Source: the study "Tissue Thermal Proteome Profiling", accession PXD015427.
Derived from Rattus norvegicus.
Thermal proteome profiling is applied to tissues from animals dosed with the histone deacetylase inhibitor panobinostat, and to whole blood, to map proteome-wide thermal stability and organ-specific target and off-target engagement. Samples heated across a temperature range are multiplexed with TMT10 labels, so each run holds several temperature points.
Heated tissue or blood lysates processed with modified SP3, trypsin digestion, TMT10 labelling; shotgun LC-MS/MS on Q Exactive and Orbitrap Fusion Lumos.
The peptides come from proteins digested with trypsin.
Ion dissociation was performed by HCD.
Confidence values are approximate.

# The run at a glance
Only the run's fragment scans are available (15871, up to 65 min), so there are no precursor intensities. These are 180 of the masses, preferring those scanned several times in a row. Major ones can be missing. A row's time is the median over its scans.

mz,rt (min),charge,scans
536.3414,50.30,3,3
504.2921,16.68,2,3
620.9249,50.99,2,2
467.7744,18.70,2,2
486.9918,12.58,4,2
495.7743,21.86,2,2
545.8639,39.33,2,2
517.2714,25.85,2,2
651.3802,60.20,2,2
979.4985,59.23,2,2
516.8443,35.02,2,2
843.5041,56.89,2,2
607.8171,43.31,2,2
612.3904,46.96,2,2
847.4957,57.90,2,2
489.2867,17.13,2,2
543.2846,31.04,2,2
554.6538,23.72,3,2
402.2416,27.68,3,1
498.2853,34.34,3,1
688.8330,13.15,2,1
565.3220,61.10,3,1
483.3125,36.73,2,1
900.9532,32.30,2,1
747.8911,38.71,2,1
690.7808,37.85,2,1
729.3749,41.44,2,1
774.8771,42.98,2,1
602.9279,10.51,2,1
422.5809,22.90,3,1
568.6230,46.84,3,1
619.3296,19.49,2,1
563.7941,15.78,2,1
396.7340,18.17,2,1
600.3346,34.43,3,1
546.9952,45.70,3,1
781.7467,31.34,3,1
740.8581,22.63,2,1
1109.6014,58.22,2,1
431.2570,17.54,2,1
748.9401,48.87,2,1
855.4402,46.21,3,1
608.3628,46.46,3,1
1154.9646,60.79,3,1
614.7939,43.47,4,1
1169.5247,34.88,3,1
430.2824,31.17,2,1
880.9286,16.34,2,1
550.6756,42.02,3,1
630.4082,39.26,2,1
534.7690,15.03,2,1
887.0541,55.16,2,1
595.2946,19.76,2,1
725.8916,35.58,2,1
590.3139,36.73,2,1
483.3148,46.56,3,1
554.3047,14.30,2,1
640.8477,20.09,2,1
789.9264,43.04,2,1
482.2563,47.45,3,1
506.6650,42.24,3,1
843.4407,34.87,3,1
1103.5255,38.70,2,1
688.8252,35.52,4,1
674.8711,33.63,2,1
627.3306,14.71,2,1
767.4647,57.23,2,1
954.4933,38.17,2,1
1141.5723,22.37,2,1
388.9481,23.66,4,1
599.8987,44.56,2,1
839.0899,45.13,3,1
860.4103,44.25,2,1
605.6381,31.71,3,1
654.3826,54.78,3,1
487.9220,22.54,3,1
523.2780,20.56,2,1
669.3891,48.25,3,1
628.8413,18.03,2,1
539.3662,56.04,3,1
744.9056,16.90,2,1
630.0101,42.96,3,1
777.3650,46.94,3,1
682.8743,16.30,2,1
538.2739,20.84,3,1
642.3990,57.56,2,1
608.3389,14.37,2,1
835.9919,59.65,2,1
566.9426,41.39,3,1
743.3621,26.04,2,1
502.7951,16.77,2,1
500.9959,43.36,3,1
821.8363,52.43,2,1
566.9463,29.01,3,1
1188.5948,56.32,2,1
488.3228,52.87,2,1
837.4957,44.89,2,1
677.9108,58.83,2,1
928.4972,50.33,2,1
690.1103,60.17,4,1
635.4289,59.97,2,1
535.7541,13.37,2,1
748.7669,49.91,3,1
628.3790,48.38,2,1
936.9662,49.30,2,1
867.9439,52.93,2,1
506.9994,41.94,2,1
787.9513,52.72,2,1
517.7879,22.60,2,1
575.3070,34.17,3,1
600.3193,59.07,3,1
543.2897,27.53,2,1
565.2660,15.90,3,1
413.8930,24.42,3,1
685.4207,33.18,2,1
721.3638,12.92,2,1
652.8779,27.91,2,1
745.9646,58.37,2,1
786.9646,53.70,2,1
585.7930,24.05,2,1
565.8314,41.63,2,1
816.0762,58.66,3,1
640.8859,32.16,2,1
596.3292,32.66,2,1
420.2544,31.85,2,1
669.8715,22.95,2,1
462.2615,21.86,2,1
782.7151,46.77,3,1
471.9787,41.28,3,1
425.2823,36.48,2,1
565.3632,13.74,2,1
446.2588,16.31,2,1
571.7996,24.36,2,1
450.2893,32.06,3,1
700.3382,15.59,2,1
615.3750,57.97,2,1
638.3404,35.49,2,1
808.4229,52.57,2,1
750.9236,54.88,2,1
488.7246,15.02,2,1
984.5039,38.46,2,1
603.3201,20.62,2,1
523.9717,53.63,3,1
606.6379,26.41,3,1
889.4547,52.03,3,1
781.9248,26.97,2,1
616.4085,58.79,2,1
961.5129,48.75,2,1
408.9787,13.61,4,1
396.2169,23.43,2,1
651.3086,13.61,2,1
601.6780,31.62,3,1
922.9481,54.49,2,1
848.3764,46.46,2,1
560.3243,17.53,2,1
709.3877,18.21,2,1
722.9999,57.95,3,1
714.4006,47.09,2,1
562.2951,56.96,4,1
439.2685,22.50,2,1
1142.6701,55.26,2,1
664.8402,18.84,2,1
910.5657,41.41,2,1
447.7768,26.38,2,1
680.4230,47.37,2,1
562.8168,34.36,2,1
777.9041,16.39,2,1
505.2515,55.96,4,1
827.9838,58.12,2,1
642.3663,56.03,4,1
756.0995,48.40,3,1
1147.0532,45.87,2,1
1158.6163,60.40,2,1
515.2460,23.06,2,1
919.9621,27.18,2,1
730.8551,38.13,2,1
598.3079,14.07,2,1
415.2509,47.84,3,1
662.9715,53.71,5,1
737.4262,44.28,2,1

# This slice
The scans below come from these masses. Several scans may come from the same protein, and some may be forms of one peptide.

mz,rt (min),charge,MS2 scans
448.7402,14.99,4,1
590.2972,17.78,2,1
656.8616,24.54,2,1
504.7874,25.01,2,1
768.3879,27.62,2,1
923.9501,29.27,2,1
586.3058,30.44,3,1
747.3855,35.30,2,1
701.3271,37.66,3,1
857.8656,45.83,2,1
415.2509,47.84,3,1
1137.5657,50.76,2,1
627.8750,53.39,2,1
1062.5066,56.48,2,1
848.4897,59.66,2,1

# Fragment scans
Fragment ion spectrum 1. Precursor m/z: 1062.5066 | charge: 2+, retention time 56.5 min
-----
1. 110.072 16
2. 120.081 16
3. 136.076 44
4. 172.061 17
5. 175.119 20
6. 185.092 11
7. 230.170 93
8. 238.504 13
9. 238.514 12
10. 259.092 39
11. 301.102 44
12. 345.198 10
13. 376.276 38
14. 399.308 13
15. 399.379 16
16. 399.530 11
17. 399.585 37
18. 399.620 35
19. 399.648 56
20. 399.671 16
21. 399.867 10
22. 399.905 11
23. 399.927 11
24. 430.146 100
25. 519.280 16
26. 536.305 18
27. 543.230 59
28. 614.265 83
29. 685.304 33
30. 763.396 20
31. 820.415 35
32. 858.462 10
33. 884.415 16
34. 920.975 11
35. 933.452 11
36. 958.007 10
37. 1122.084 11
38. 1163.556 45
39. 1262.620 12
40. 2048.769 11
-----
Assignments: -
Candidate peptides: no confident match

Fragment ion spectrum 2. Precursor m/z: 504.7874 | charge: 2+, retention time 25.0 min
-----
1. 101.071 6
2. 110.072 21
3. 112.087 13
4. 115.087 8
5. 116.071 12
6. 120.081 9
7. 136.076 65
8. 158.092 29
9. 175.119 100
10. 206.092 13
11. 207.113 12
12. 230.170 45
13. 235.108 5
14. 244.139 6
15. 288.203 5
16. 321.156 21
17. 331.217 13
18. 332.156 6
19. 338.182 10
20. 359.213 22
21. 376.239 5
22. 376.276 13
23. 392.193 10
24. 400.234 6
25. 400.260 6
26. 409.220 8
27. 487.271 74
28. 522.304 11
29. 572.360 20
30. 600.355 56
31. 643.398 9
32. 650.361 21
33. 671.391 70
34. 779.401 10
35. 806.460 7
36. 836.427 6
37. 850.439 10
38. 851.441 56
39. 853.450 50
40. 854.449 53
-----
Assignments: y1 at 175.119, y3 at 409.220, y4 at 522.304, y6 at 650.361, b1 at 359.213, b3 at 487.271, b4 at 600.355, y1-NH3 at 158.092, y3-NH3 at 392.193, a1 at 331.217, a4 at 572.360, R-NH3 immonium at 112.087, F immonium at 120.081, whole tag at 230.170
Candidate peptides:
  [+229.1629]-EAGLSFR, 75%
From: MAGUK p55 subfamily member 7 (Mpp7, Q5U2Y3), if the peptide is right

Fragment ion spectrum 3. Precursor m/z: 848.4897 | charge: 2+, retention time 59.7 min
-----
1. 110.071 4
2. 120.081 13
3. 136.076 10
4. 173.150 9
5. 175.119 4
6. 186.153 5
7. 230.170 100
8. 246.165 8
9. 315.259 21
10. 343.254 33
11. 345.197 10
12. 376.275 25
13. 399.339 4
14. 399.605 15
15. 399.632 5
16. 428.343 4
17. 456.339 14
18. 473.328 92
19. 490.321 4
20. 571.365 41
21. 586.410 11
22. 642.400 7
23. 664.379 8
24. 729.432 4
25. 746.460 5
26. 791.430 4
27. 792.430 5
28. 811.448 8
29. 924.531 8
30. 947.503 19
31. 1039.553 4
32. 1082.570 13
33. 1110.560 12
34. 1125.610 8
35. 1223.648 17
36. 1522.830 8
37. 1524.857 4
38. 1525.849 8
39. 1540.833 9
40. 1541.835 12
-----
Assignments: y1 at 376.275, y2 at 473.328, y3 at 586.410, y7 at 1125.610, b1 at 343.254, b2 at 456.339, b3 at 571.365, b4 at 642.400, b5 at 729.432, b6 at 947.503, b7 at 1110.560, b8 at 1223.648, a1 at 315.259, a2 at 428.343, a7 at 1082.570, Y immonium at 136.076, whole tag at 230.170
Candidate peptides:
  [+229.1629]-LLDASW[+31.9898]YLPK[+229.1629], 90%
From: 3-mercaptopyruvate sulfurtransferase (Mpst, P97532)

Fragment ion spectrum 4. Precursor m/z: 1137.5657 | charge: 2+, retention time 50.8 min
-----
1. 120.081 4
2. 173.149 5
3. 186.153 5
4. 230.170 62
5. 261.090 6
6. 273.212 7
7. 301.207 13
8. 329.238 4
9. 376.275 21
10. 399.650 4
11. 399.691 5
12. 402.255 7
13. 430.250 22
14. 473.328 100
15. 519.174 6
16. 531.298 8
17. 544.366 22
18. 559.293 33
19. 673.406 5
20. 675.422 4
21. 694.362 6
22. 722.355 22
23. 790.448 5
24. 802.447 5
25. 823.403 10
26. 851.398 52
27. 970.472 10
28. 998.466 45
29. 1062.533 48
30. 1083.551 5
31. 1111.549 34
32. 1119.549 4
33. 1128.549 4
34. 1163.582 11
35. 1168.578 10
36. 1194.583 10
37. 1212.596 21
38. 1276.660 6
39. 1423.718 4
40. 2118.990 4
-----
Assignments: y1 at 376.275, y2 at 473.328, y3 at 544.366, y4 at 673.406, y5 at 802.447, y7 at 1062.533, y8 at 1163.582, y9 at 1276.660, b1 at 301.207, b2 at 430.250, b3 at 559.293, b4 at 722.355, b5 at 851.398, b6 at 998.466, b7 at 1111.549, b8 at 1212.596, b8-H2O at 1194.583, a1 at 273.212, a2 at 402.255, a3 at 531.298, a4 at 694.362, a5 at 823.403, a6 at 970.472, a7 at 1083.551, internal PM[+31.9898] at 261.090, internal PM[+31.9898]EE at 519.174, F immonium at 120.081, whole tag at 230.170
Candidate peptides:
  [+229.1629]-AEEYEFLTPM[+31.9898]EEAPK[+229.1629], 90%
From: Rho GDP-dissociation inhibitor 1 (Arhgdia, Q5XI73)

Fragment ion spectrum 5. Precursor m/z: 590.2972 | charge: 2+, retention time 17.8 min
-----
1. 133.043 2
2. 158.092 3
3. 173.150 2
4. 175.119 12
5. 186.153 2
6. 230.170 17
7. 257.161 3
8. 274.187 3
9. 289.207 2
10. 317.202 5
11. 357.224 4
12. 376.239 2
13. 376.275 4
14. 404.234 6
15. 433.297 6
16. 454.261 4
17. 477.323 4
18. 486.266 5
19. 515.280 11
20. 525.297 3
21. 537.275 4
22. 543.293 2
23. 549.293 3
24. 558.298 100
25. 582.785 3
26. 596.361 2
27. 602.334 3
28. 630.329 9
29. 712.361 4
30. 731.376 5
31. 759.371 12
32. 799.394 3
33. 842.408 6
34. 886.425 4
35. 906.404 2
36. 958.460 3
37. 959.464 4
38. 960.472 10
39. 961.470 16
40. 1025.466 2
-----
Assignments: y1 at 175.119, y2 at 274.187, b1 at 317.202, b2 at 404.234, b4 at 630.329, b5 at 759.371, b6 at 906.404, y1-NH3 at 158.092, y2-NH3 at 257.161, y3-CH4SO at 357.224, y4-CH4SO at 486.266, y6-CH4SO at 712.361, y7-CH4SO at 799.394, b6-CH4SO at 842.408, a1 at 289.207, a2 at 376.239, a4 at 602.334, a5 at 731.376, p-CH4SO++ at 558.298, whole tag at 230.170
Candidate peptides:
  [+229.1629]-SSPEEM[+15.9949]VR, 99%
From: Caspase-8 (Casp8, Q9JHX4)

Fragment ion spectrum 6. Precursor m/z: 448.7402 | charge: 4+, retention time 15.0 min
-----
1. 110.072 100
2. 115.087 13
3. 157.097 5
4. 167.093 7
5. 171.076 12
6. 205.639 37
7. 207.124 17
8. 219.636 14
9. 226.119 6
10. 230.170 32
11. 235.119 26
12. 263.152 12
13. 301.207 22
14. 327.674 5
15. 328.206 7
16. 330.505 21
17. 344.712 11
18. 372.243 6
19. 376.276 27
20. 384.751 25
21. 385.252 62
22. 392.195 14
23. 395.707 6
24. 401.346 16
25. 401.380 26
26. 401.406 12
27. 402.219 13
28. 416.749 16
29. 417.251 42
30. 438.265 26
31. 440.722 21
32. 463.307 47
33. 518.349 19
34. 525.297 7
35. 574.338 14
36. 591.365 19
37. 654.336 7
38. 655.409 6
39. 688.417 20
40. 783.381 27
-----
Assignments: y1 at 376.276, y2 at 463.307, y3 at 591.365, y4 at 688.417, y4++ at 344.712, b1 at 301.207, b2 at 438.265, b2++ at 219.636, b3 at 525.297, b3++ at 263.152, b4 at 654.336, b4++ at 327.674, b5 at 783.381, b5++ at 392.195, b6++ at 440.722, y3-NH3 at 574.338, internal PH-CO at 207.124, internal PQ at 226.119, internal PH at 235.119, H immonium at 110.072, whole tag at 230.170
Candidate peptides:
  [+229.1629]-AHSEEPHSPQSK[+229.1629], 99%
From: Zinc phosphodiesterase ELAC protein 2 (Elac2, Q8CGS5)

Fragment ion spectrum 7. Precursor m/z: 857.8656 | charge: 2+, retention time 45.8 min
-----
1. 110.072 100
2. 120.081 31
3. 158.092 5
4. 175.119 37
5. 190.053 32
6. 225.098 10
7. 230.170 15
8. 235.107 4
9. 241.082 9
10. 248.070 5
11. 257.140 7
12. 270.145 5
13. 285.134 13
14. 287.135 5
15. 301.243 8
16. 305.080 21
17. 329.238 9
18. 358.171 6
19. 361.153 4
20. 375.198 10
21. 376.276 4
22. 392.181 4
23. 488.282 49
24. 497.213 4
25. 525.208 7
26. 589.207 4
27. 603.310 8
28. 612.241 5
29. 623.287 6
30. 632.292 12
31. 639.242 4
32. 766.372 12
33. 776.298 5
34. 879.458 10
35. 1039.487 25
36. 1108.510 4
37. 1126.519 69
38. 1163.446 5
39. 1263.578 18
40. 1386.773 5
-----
Assignments: y1 at 175.119, y3 at 375.198, y4 at 488.282, y5 at 603.310, y6 at 766.372, y7 at 879.458, y8 at 1039.487, y9 at 1126.519, y10 at 1263.578, y10++ at 632.292, b1 at 190.053, b2 at 305.080, b4 at 589.207, y1-NH3 at 158.092, y2-NH3 at 287.135, y3-NH3 at 358.171, y9-H2O at 1108.510, y10-H2O++ at 623.287, b2-CH4SO at 241.082, b4-CH4SO at 525.208, b5-CH4SO at 612.241, b9-CH4SO at 1163.446, internal HS at 225.098, internal SC[+57.0215] at 248.070, internal FH-CO at 257.140, internal FH at 285.134, internal SC[+57.0215]L at 361.153, internal LYD at 392.181, H immonium at 110.072, F immonium at 120.081
Candidate peptides:
  [+42.0106]-M[+15.9949]DFHSC[+57.0215]LYDIAER, 99%
From: Caspase-8 (Casp8, Q9JHX4)

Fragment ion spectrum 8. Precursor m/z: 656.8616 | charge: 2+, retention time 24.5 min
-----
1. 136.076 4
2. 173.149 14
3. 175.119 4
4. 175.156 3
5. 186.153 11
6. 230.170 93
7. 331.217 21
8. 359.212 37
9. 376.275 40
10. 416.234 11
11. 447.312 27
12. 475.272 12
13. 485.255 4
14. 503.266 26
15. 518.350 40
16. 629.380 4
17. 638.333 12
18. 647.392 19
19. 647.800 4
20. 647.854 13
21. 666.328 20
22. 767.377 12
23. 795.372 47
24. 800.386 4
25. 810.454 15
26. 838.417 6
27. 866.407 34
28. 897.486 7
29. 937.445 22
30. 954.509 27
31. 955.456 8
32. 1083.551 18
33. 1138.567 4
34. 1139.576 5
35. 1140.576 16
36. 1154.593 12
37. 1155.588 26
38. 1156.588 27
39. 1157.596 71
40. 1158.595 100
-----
Assignments: y1 at 376.275, y2 at 447.312, y3 at 518.350, y4 at 647.392, y5 at 810.454, y6 at 897.486, y7 at 954.509, b1 at 359.212, b2 at 416.234, b3 at 503.266, b4 at 666.328, b5 at 795.372, b6 at 866.407, b7 at 937.445, y4-H2O at 629.380, b3-H2O at 485.255, a1 at 331.217, a3 at 475.272, a4 at 638.333, a5 at 767.377, a6 at 838.417, p-H2O++ at 647.854, Y immonium at 136.076, whole tag at 230.170
Candidate peptides:
  [+229.1629]-EGSYEAAK[+229.1629], 99%
From: Neurogenic locus notch homolog protein 2 (Notch2, Q9QW30) (or a close relative)

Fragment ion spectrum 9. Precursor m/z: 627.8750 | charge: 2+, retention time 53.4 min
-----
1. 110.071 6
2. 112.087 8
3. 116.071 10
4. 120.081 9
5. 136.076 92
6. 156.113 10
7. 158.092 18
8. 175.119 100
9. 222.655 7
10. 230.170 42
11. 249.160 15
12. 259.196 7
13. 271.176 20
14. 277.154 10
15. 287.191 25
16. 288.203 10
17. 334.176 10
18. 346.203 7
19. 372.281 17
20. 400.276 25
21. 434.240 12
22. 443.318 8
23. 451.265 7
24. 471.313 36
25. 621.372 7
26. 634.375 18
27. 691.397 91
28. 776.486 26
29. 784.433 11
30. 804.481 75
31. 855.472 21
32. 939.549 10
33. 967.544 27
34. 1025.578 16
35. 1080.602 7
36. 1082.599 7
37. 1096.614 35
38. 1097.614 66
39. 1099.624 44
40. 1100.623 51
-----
Assignments: y1 at 175.119, y2 at 288.203, y3 at 451.265, y5 at 621.372, y6 at 784.433, y7 at 855.472, b1 at 287.191, b2 at 400.276, b3 at 471.313, b4 at 634.375, b5 at 691.397, b6 at 804.481, b7 at 967.544, y1-NH3 at 158.092, y2-NH3 at 271.176, y3-NH3 at 434.240, a1 at 259.196, a2 at 372.281, a3 at 443.318, a6 at 776.486, a7 at 939.549, internal LY-CO at 249.160, internal LY at 277.154, internal YGL at 334.176, R-NH3 immonium at 112.087, Y immonium at 136.076, whole tag at 230.170
Candidate peptides:
  [+229.1629]-GLAYGLYLR, 99%
From: PITH domain-containing protein 1 (Pithd1, A0A8I6AJ04)

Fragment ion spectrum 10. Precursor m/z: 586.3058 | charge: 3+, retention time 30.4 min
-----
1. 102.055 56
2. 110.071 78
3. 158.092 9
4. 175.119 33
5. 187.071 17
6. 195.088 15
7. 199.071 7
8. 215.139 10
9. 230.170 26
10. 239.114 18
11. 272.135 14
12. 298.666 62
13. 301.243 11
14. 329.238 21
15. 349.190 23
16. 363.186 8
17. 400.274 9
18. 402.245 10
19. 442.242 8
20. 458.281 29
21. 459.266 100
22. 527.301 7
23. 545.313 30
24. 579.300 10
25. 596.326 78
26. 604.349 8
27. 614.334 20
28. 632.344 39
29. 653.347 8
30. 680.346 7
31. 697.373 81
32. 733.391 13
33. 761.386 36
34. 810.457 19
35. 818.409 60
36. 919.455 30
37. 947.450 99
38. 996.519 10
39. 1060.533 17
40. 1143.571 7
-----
Assignments: y1 at 175.119, y3 at 402.245, y4 at 459.266, y5 at 596.326, y5++ at 298.666, y6 at 697.373, y6++ at 349.190, y7 at 810.457, y9 at 996.519, b1 at 329.238, b2 at 458.281, b3 at 545.313, b4 at 632.344, b5 at 761.386, b6 at 818.409, b7 at 947.450, b8 at 1060.533, y1-NH3 at 158.092, y2-NH3 at 272.135, y4-NH3 at 442.242, y5-NH3 at 579.300, y6-NH3 at 680.346, b3-H2O at 527.301, b4-H2O at 614.334, b9-H2O at 1143.571, a1 at 301.243, a4 at 604.349, a5 at 733.391, a7 at 919.455, internal EG at 187.071, internal HG at 195.088, internal IT at 215.139, internal TH at 239.114, E immonium at 102.055, H immonium at 110.071, whole tag at 230.170
Candidate peptides:
  [+229.1629]-VESSEGEITHGLNR, 99%
From: SR-related CTD-associated factor 11 (Scaf11, A0A8I6GKB6)

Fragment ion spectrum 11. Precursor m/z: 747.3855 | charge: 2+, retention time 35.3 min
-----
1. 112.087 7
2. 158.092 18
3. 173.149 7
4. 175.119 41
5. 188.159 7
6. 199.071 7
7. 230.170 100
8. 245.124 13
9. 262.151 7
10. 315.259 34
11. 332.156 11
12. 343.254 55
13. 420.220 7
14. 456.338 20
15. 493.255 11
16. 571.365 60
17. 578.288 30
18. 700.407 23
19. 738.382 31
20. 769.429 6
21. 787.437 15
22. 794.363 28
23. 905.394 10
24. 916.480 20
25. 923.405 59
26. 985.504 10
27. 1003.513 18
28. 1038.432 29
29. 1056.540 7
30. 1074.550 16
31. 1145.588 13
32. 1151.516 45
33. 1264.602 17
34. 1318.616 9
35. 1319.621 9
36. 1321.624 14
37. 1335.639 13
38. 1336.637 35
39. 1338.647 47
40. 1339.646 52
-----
Assignments: y1 at 175.119, y2 at 262.151, y4 at 420.220, y6 at 578.288, y8 at 794.363, y9 at 923.405, y10 at 1038.432, y11 at 1151.516, b1 at 343.254, b2 at 456.338, b3 at 571.365, b4 at 700.407, b5 at 787.437, b6 at 916.480, b7 at 1003.513, b8 at 1074.550, b9 at 1145.588, y1-NH3 at 158.092, y2-NH3 at 245.124, y3-NH3 at 332.156, y9-H2O at 905.394, b5-H2O at 769.429, b7-H2O at 985.504, b8-H2O at 1056.540, a1 at 315.259, p-H2O++ at 738.382, R-NH3 immonium at 112.087, whole tag at 230.170
Candidate peptides:
  [+229.1629]-LLDESESAASSR, 99%
From: Mesoderm induction early response protein 1 (Mier1, A0A8I6A0V9)

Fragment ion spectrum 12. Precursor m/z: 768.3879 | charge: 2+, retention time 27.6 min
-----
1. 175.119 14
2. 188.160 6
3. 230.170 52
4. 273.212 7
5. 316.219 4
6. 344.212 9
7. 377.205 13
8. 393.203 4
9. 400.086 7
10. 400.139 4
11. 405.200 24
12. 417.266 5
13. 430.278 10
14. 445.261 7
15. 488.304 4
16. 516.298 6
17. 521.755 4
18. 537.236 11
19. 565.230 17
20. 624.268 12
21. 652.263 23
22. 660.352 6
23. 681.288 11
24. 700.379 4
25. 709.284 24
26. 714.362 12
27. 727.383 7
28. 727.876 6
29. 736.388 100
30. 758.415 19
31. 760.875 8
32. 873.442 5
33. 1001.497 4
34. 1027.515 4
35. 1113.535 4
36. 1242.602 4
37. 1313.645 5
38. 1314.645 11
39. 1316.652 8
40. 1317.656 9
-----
Assignments: y1 at 175.119, y4 at 430.278, y7 at 758.415, y8 at 873.442, b1 at 344.212, b2 at 445.261, b3 at 516.298, y10-CH4SO at 1027.515, b5-CH4SO at 714.362, b9-CH4SO at 1113.535, a1 at 316.219, a2 at 417.266, a3 at 488.304, p-CH4SO++ at 736.388, whole tag at 230.170
Candidate peptides:
  [+229.1629]-NTAM[+15.9949]DAQEALAR, 99%
From: Arginine/serine-rich coiled-coil protein 2 (Rsrc2, Q5PQR4)

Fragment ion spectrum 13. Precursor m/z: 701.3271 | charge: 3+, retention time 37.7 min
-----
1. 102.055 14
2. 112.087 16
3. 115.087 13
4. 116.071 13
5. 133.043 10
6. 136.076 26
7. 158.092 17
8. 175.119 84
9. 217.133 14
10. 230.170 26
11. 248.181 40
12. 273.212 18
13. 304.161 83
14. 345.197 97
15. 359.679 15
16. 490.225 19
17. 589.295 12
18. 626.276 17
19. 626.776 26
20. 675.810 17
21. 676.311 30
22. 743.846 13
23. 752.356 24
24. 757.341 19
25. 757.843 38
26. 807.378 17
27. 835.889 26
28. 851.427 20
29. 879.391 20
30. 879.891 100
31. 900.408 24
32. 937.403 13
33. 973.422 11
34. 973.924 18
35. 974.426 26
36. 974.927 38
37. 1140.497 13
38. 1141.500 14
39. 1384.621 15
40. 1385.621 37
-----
Assignments: y1 at 175.119, y2 at 304.161, y4 at 490.225, y5 at 589.295, y6 at 752.356, y7 at 851.427, y9 at 1140.497, y11 at 1384.621, y14++ at 879.391, b1 at 345.197, b4++ at 359.679, b8++ at 626.276, b9++ at 675.810, b10++ at 757.341, y1-NH3 at 158.092, E immonium at 102.055, R-NH3 immonium at 112.087, C(cam) immonium at 133.043, Y immonium at 136.076, whole tag at 230.170, b8++ iso1 at 626.776, y9 iso1 at 1141.500
Candidate peptides:
  [+229.1629]-N[+0.9840]GC[+57.0215]RPFC[+57.0215]EVYVGEER, 99%
From: Cyclin-G-associated kinase (Gak, P97874)

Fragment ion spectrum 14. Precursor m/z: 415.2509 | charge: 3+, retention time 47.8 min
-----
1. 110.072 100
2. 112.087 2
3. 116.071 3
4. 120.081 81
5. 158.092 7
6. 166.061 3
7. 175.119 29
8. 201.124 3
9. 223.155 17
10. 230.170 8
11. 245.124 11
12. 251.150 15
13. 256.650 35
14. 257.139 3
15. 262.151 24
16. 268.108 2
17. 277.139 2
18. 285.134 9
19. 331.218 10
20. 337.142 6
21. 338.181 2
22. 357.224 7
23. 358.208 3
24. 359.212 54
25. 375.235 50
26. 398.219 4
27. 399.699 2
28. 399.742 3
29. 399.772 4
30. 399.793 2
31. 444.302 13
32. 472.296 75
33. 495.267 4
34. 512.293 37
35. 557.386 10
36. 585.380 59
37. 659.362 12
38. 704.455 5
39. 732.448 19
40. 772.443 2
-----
Assignments: y1 at 175.119, y2 at 262.151, y3 at 375.235, y4 at 512.293, y4++ at 256.650, y5 at 659.362, y6 at 772.443, b1 at 359.212, b2 at 472.296, b3 at 585.380, b4 at 732.448, y1-NH3 at 158.092, y2-NH3 at 245.124, y3-H2O at 357.224, y3-NH3 at 358.208, y4-NH3 at 495.267, a1 at 331.218, a2 at 444.302, a3 at 557.386, a4 at 704.455, internal IS at 201.124, internal HI-CO at 223.155, internal HI at 251.150, internal FH-CO at 257.139, internal FH at 285.134, internal HIS at 338.181, internal LFH at 398.219, H immonium at 110.072, R-NH3 immonium at 112.087, F immonium at 120.081, whole tag at 230.170
Candidate peptides:
  [+229.1629]-ELLFHISR, 99%
From: Caspase-8 (Casp8, Q9JHX4)

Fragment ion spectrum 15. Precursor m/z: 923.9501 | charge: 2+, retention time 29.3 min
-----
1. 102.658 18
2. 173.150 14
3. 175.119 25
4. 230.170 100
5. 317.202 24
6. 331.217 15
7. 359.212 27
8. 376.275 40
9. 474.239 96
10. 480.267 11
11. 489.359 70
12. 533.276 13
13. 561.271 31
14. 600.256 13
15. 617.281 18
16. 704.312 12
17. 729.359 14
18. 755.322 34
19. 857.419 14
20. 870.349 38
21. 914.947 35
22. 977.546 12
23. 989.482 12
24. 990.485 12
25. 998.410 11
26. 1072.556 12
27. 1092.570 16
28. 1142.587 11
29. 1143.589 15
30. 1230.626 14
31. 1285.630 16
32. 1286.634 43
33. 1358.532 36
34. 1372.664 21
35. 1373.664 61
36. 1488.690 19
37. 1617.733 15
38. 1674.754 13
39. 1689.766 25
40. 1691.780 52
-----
Assignments: y1 at 175.119, y5 at 617.281, y6 at 704.312, y9 at 989.482, y12 at 1285.630, y13 at 1372.664, b1 at 359.212, b2 at 474.239, b3 at 561.271, b5 at 729.359, b6 at 857.419, b9 at 1142.587, y5-NH3 at 600.256, a1 at 331.217, a3 at 533.276, whole tag at 230.170, y9 iso1 at 990.485, b9 iso1 at 1143.589, y12 iso1 at 1286.634, y13 iso1 at 1373.664
Candidate peptides:
  [+229.1629]-EDSPAQTLASPNAC[+57.0215]R as its M+1 isotope, 99%
From: TBC1 domain family, member 15 (Tbc1d15, F7EZ89)

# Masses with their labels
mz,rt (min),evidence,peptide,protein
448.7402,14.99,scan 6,[+229.1629]-AHSEEPHSPQSK[+229.1629],Elac2
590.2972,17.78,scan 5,[+229.1629]-SSPEEM[+15.9949]VR,Casp8
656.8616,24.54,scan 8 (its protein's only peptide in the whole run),[+229.1629]-EGSYEAAK[+229.1629],Notch2 (or a close relative) (rests on one peptide)
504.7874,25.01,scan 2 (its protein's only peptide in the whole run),[+229.1629]-EAGLSFR (uncertain),"Mpp7, if the peptide is right (rests on one peptide)"
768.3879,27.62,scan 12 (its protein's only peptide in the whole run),[+229.1629]-NTAM[+15.9949]DAQEALAR,Rsrc2 (rests on one peptide)
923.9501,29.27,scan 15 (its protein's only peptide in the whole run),[+229.1629]-EDSPAQTLASPNAC[+57.0215]R as its M+1 isotope,Tbc1d15 (rests on one peptide)
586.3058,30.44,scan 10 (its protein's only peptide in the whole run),[+229.1629]-VESSEGEITHGLNR,Scaf11 (rests on one peptide)
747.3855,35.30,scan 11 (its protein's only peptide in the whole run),[+229.1629]-LLDESESAASSR,Mier1 (rests on one peptide)
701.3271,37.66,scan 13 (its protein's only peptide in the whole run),[+229.1629]-N[+0.9840]GC[+57.0215]RPFC[+57.0215]EVYVGEER,Gak (rests on one peptide)
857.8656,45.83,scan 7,[+42.0106]-M[+15.9949]DFHSC[+57.0215]LYDIAER,Casp8
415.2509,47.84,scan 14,[+229.1629]-ELLFHISR,Casp8
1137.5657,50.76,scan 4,[+229.1629]-AEEYEFLTPM[+31.9898]EEAPK[+229.1629],Arhgdia
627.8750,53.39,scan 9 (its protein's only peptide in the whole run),[+229.1629]-GLAYGLYLR,Pithd1 (rests on one peptide)
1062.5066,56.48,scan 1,unknown,-
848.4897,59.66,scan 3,[+229.1629]-LLDASW[+31.9898]YLPK[+229.1629],Mpst

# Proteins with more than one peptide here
- Scans 5, 7 and 14: 3 peptides of Caspase-8 (Casp8, Q9JHX4). These scans cover residues 1-13, 64-71 and 81-88 of its 482 residues.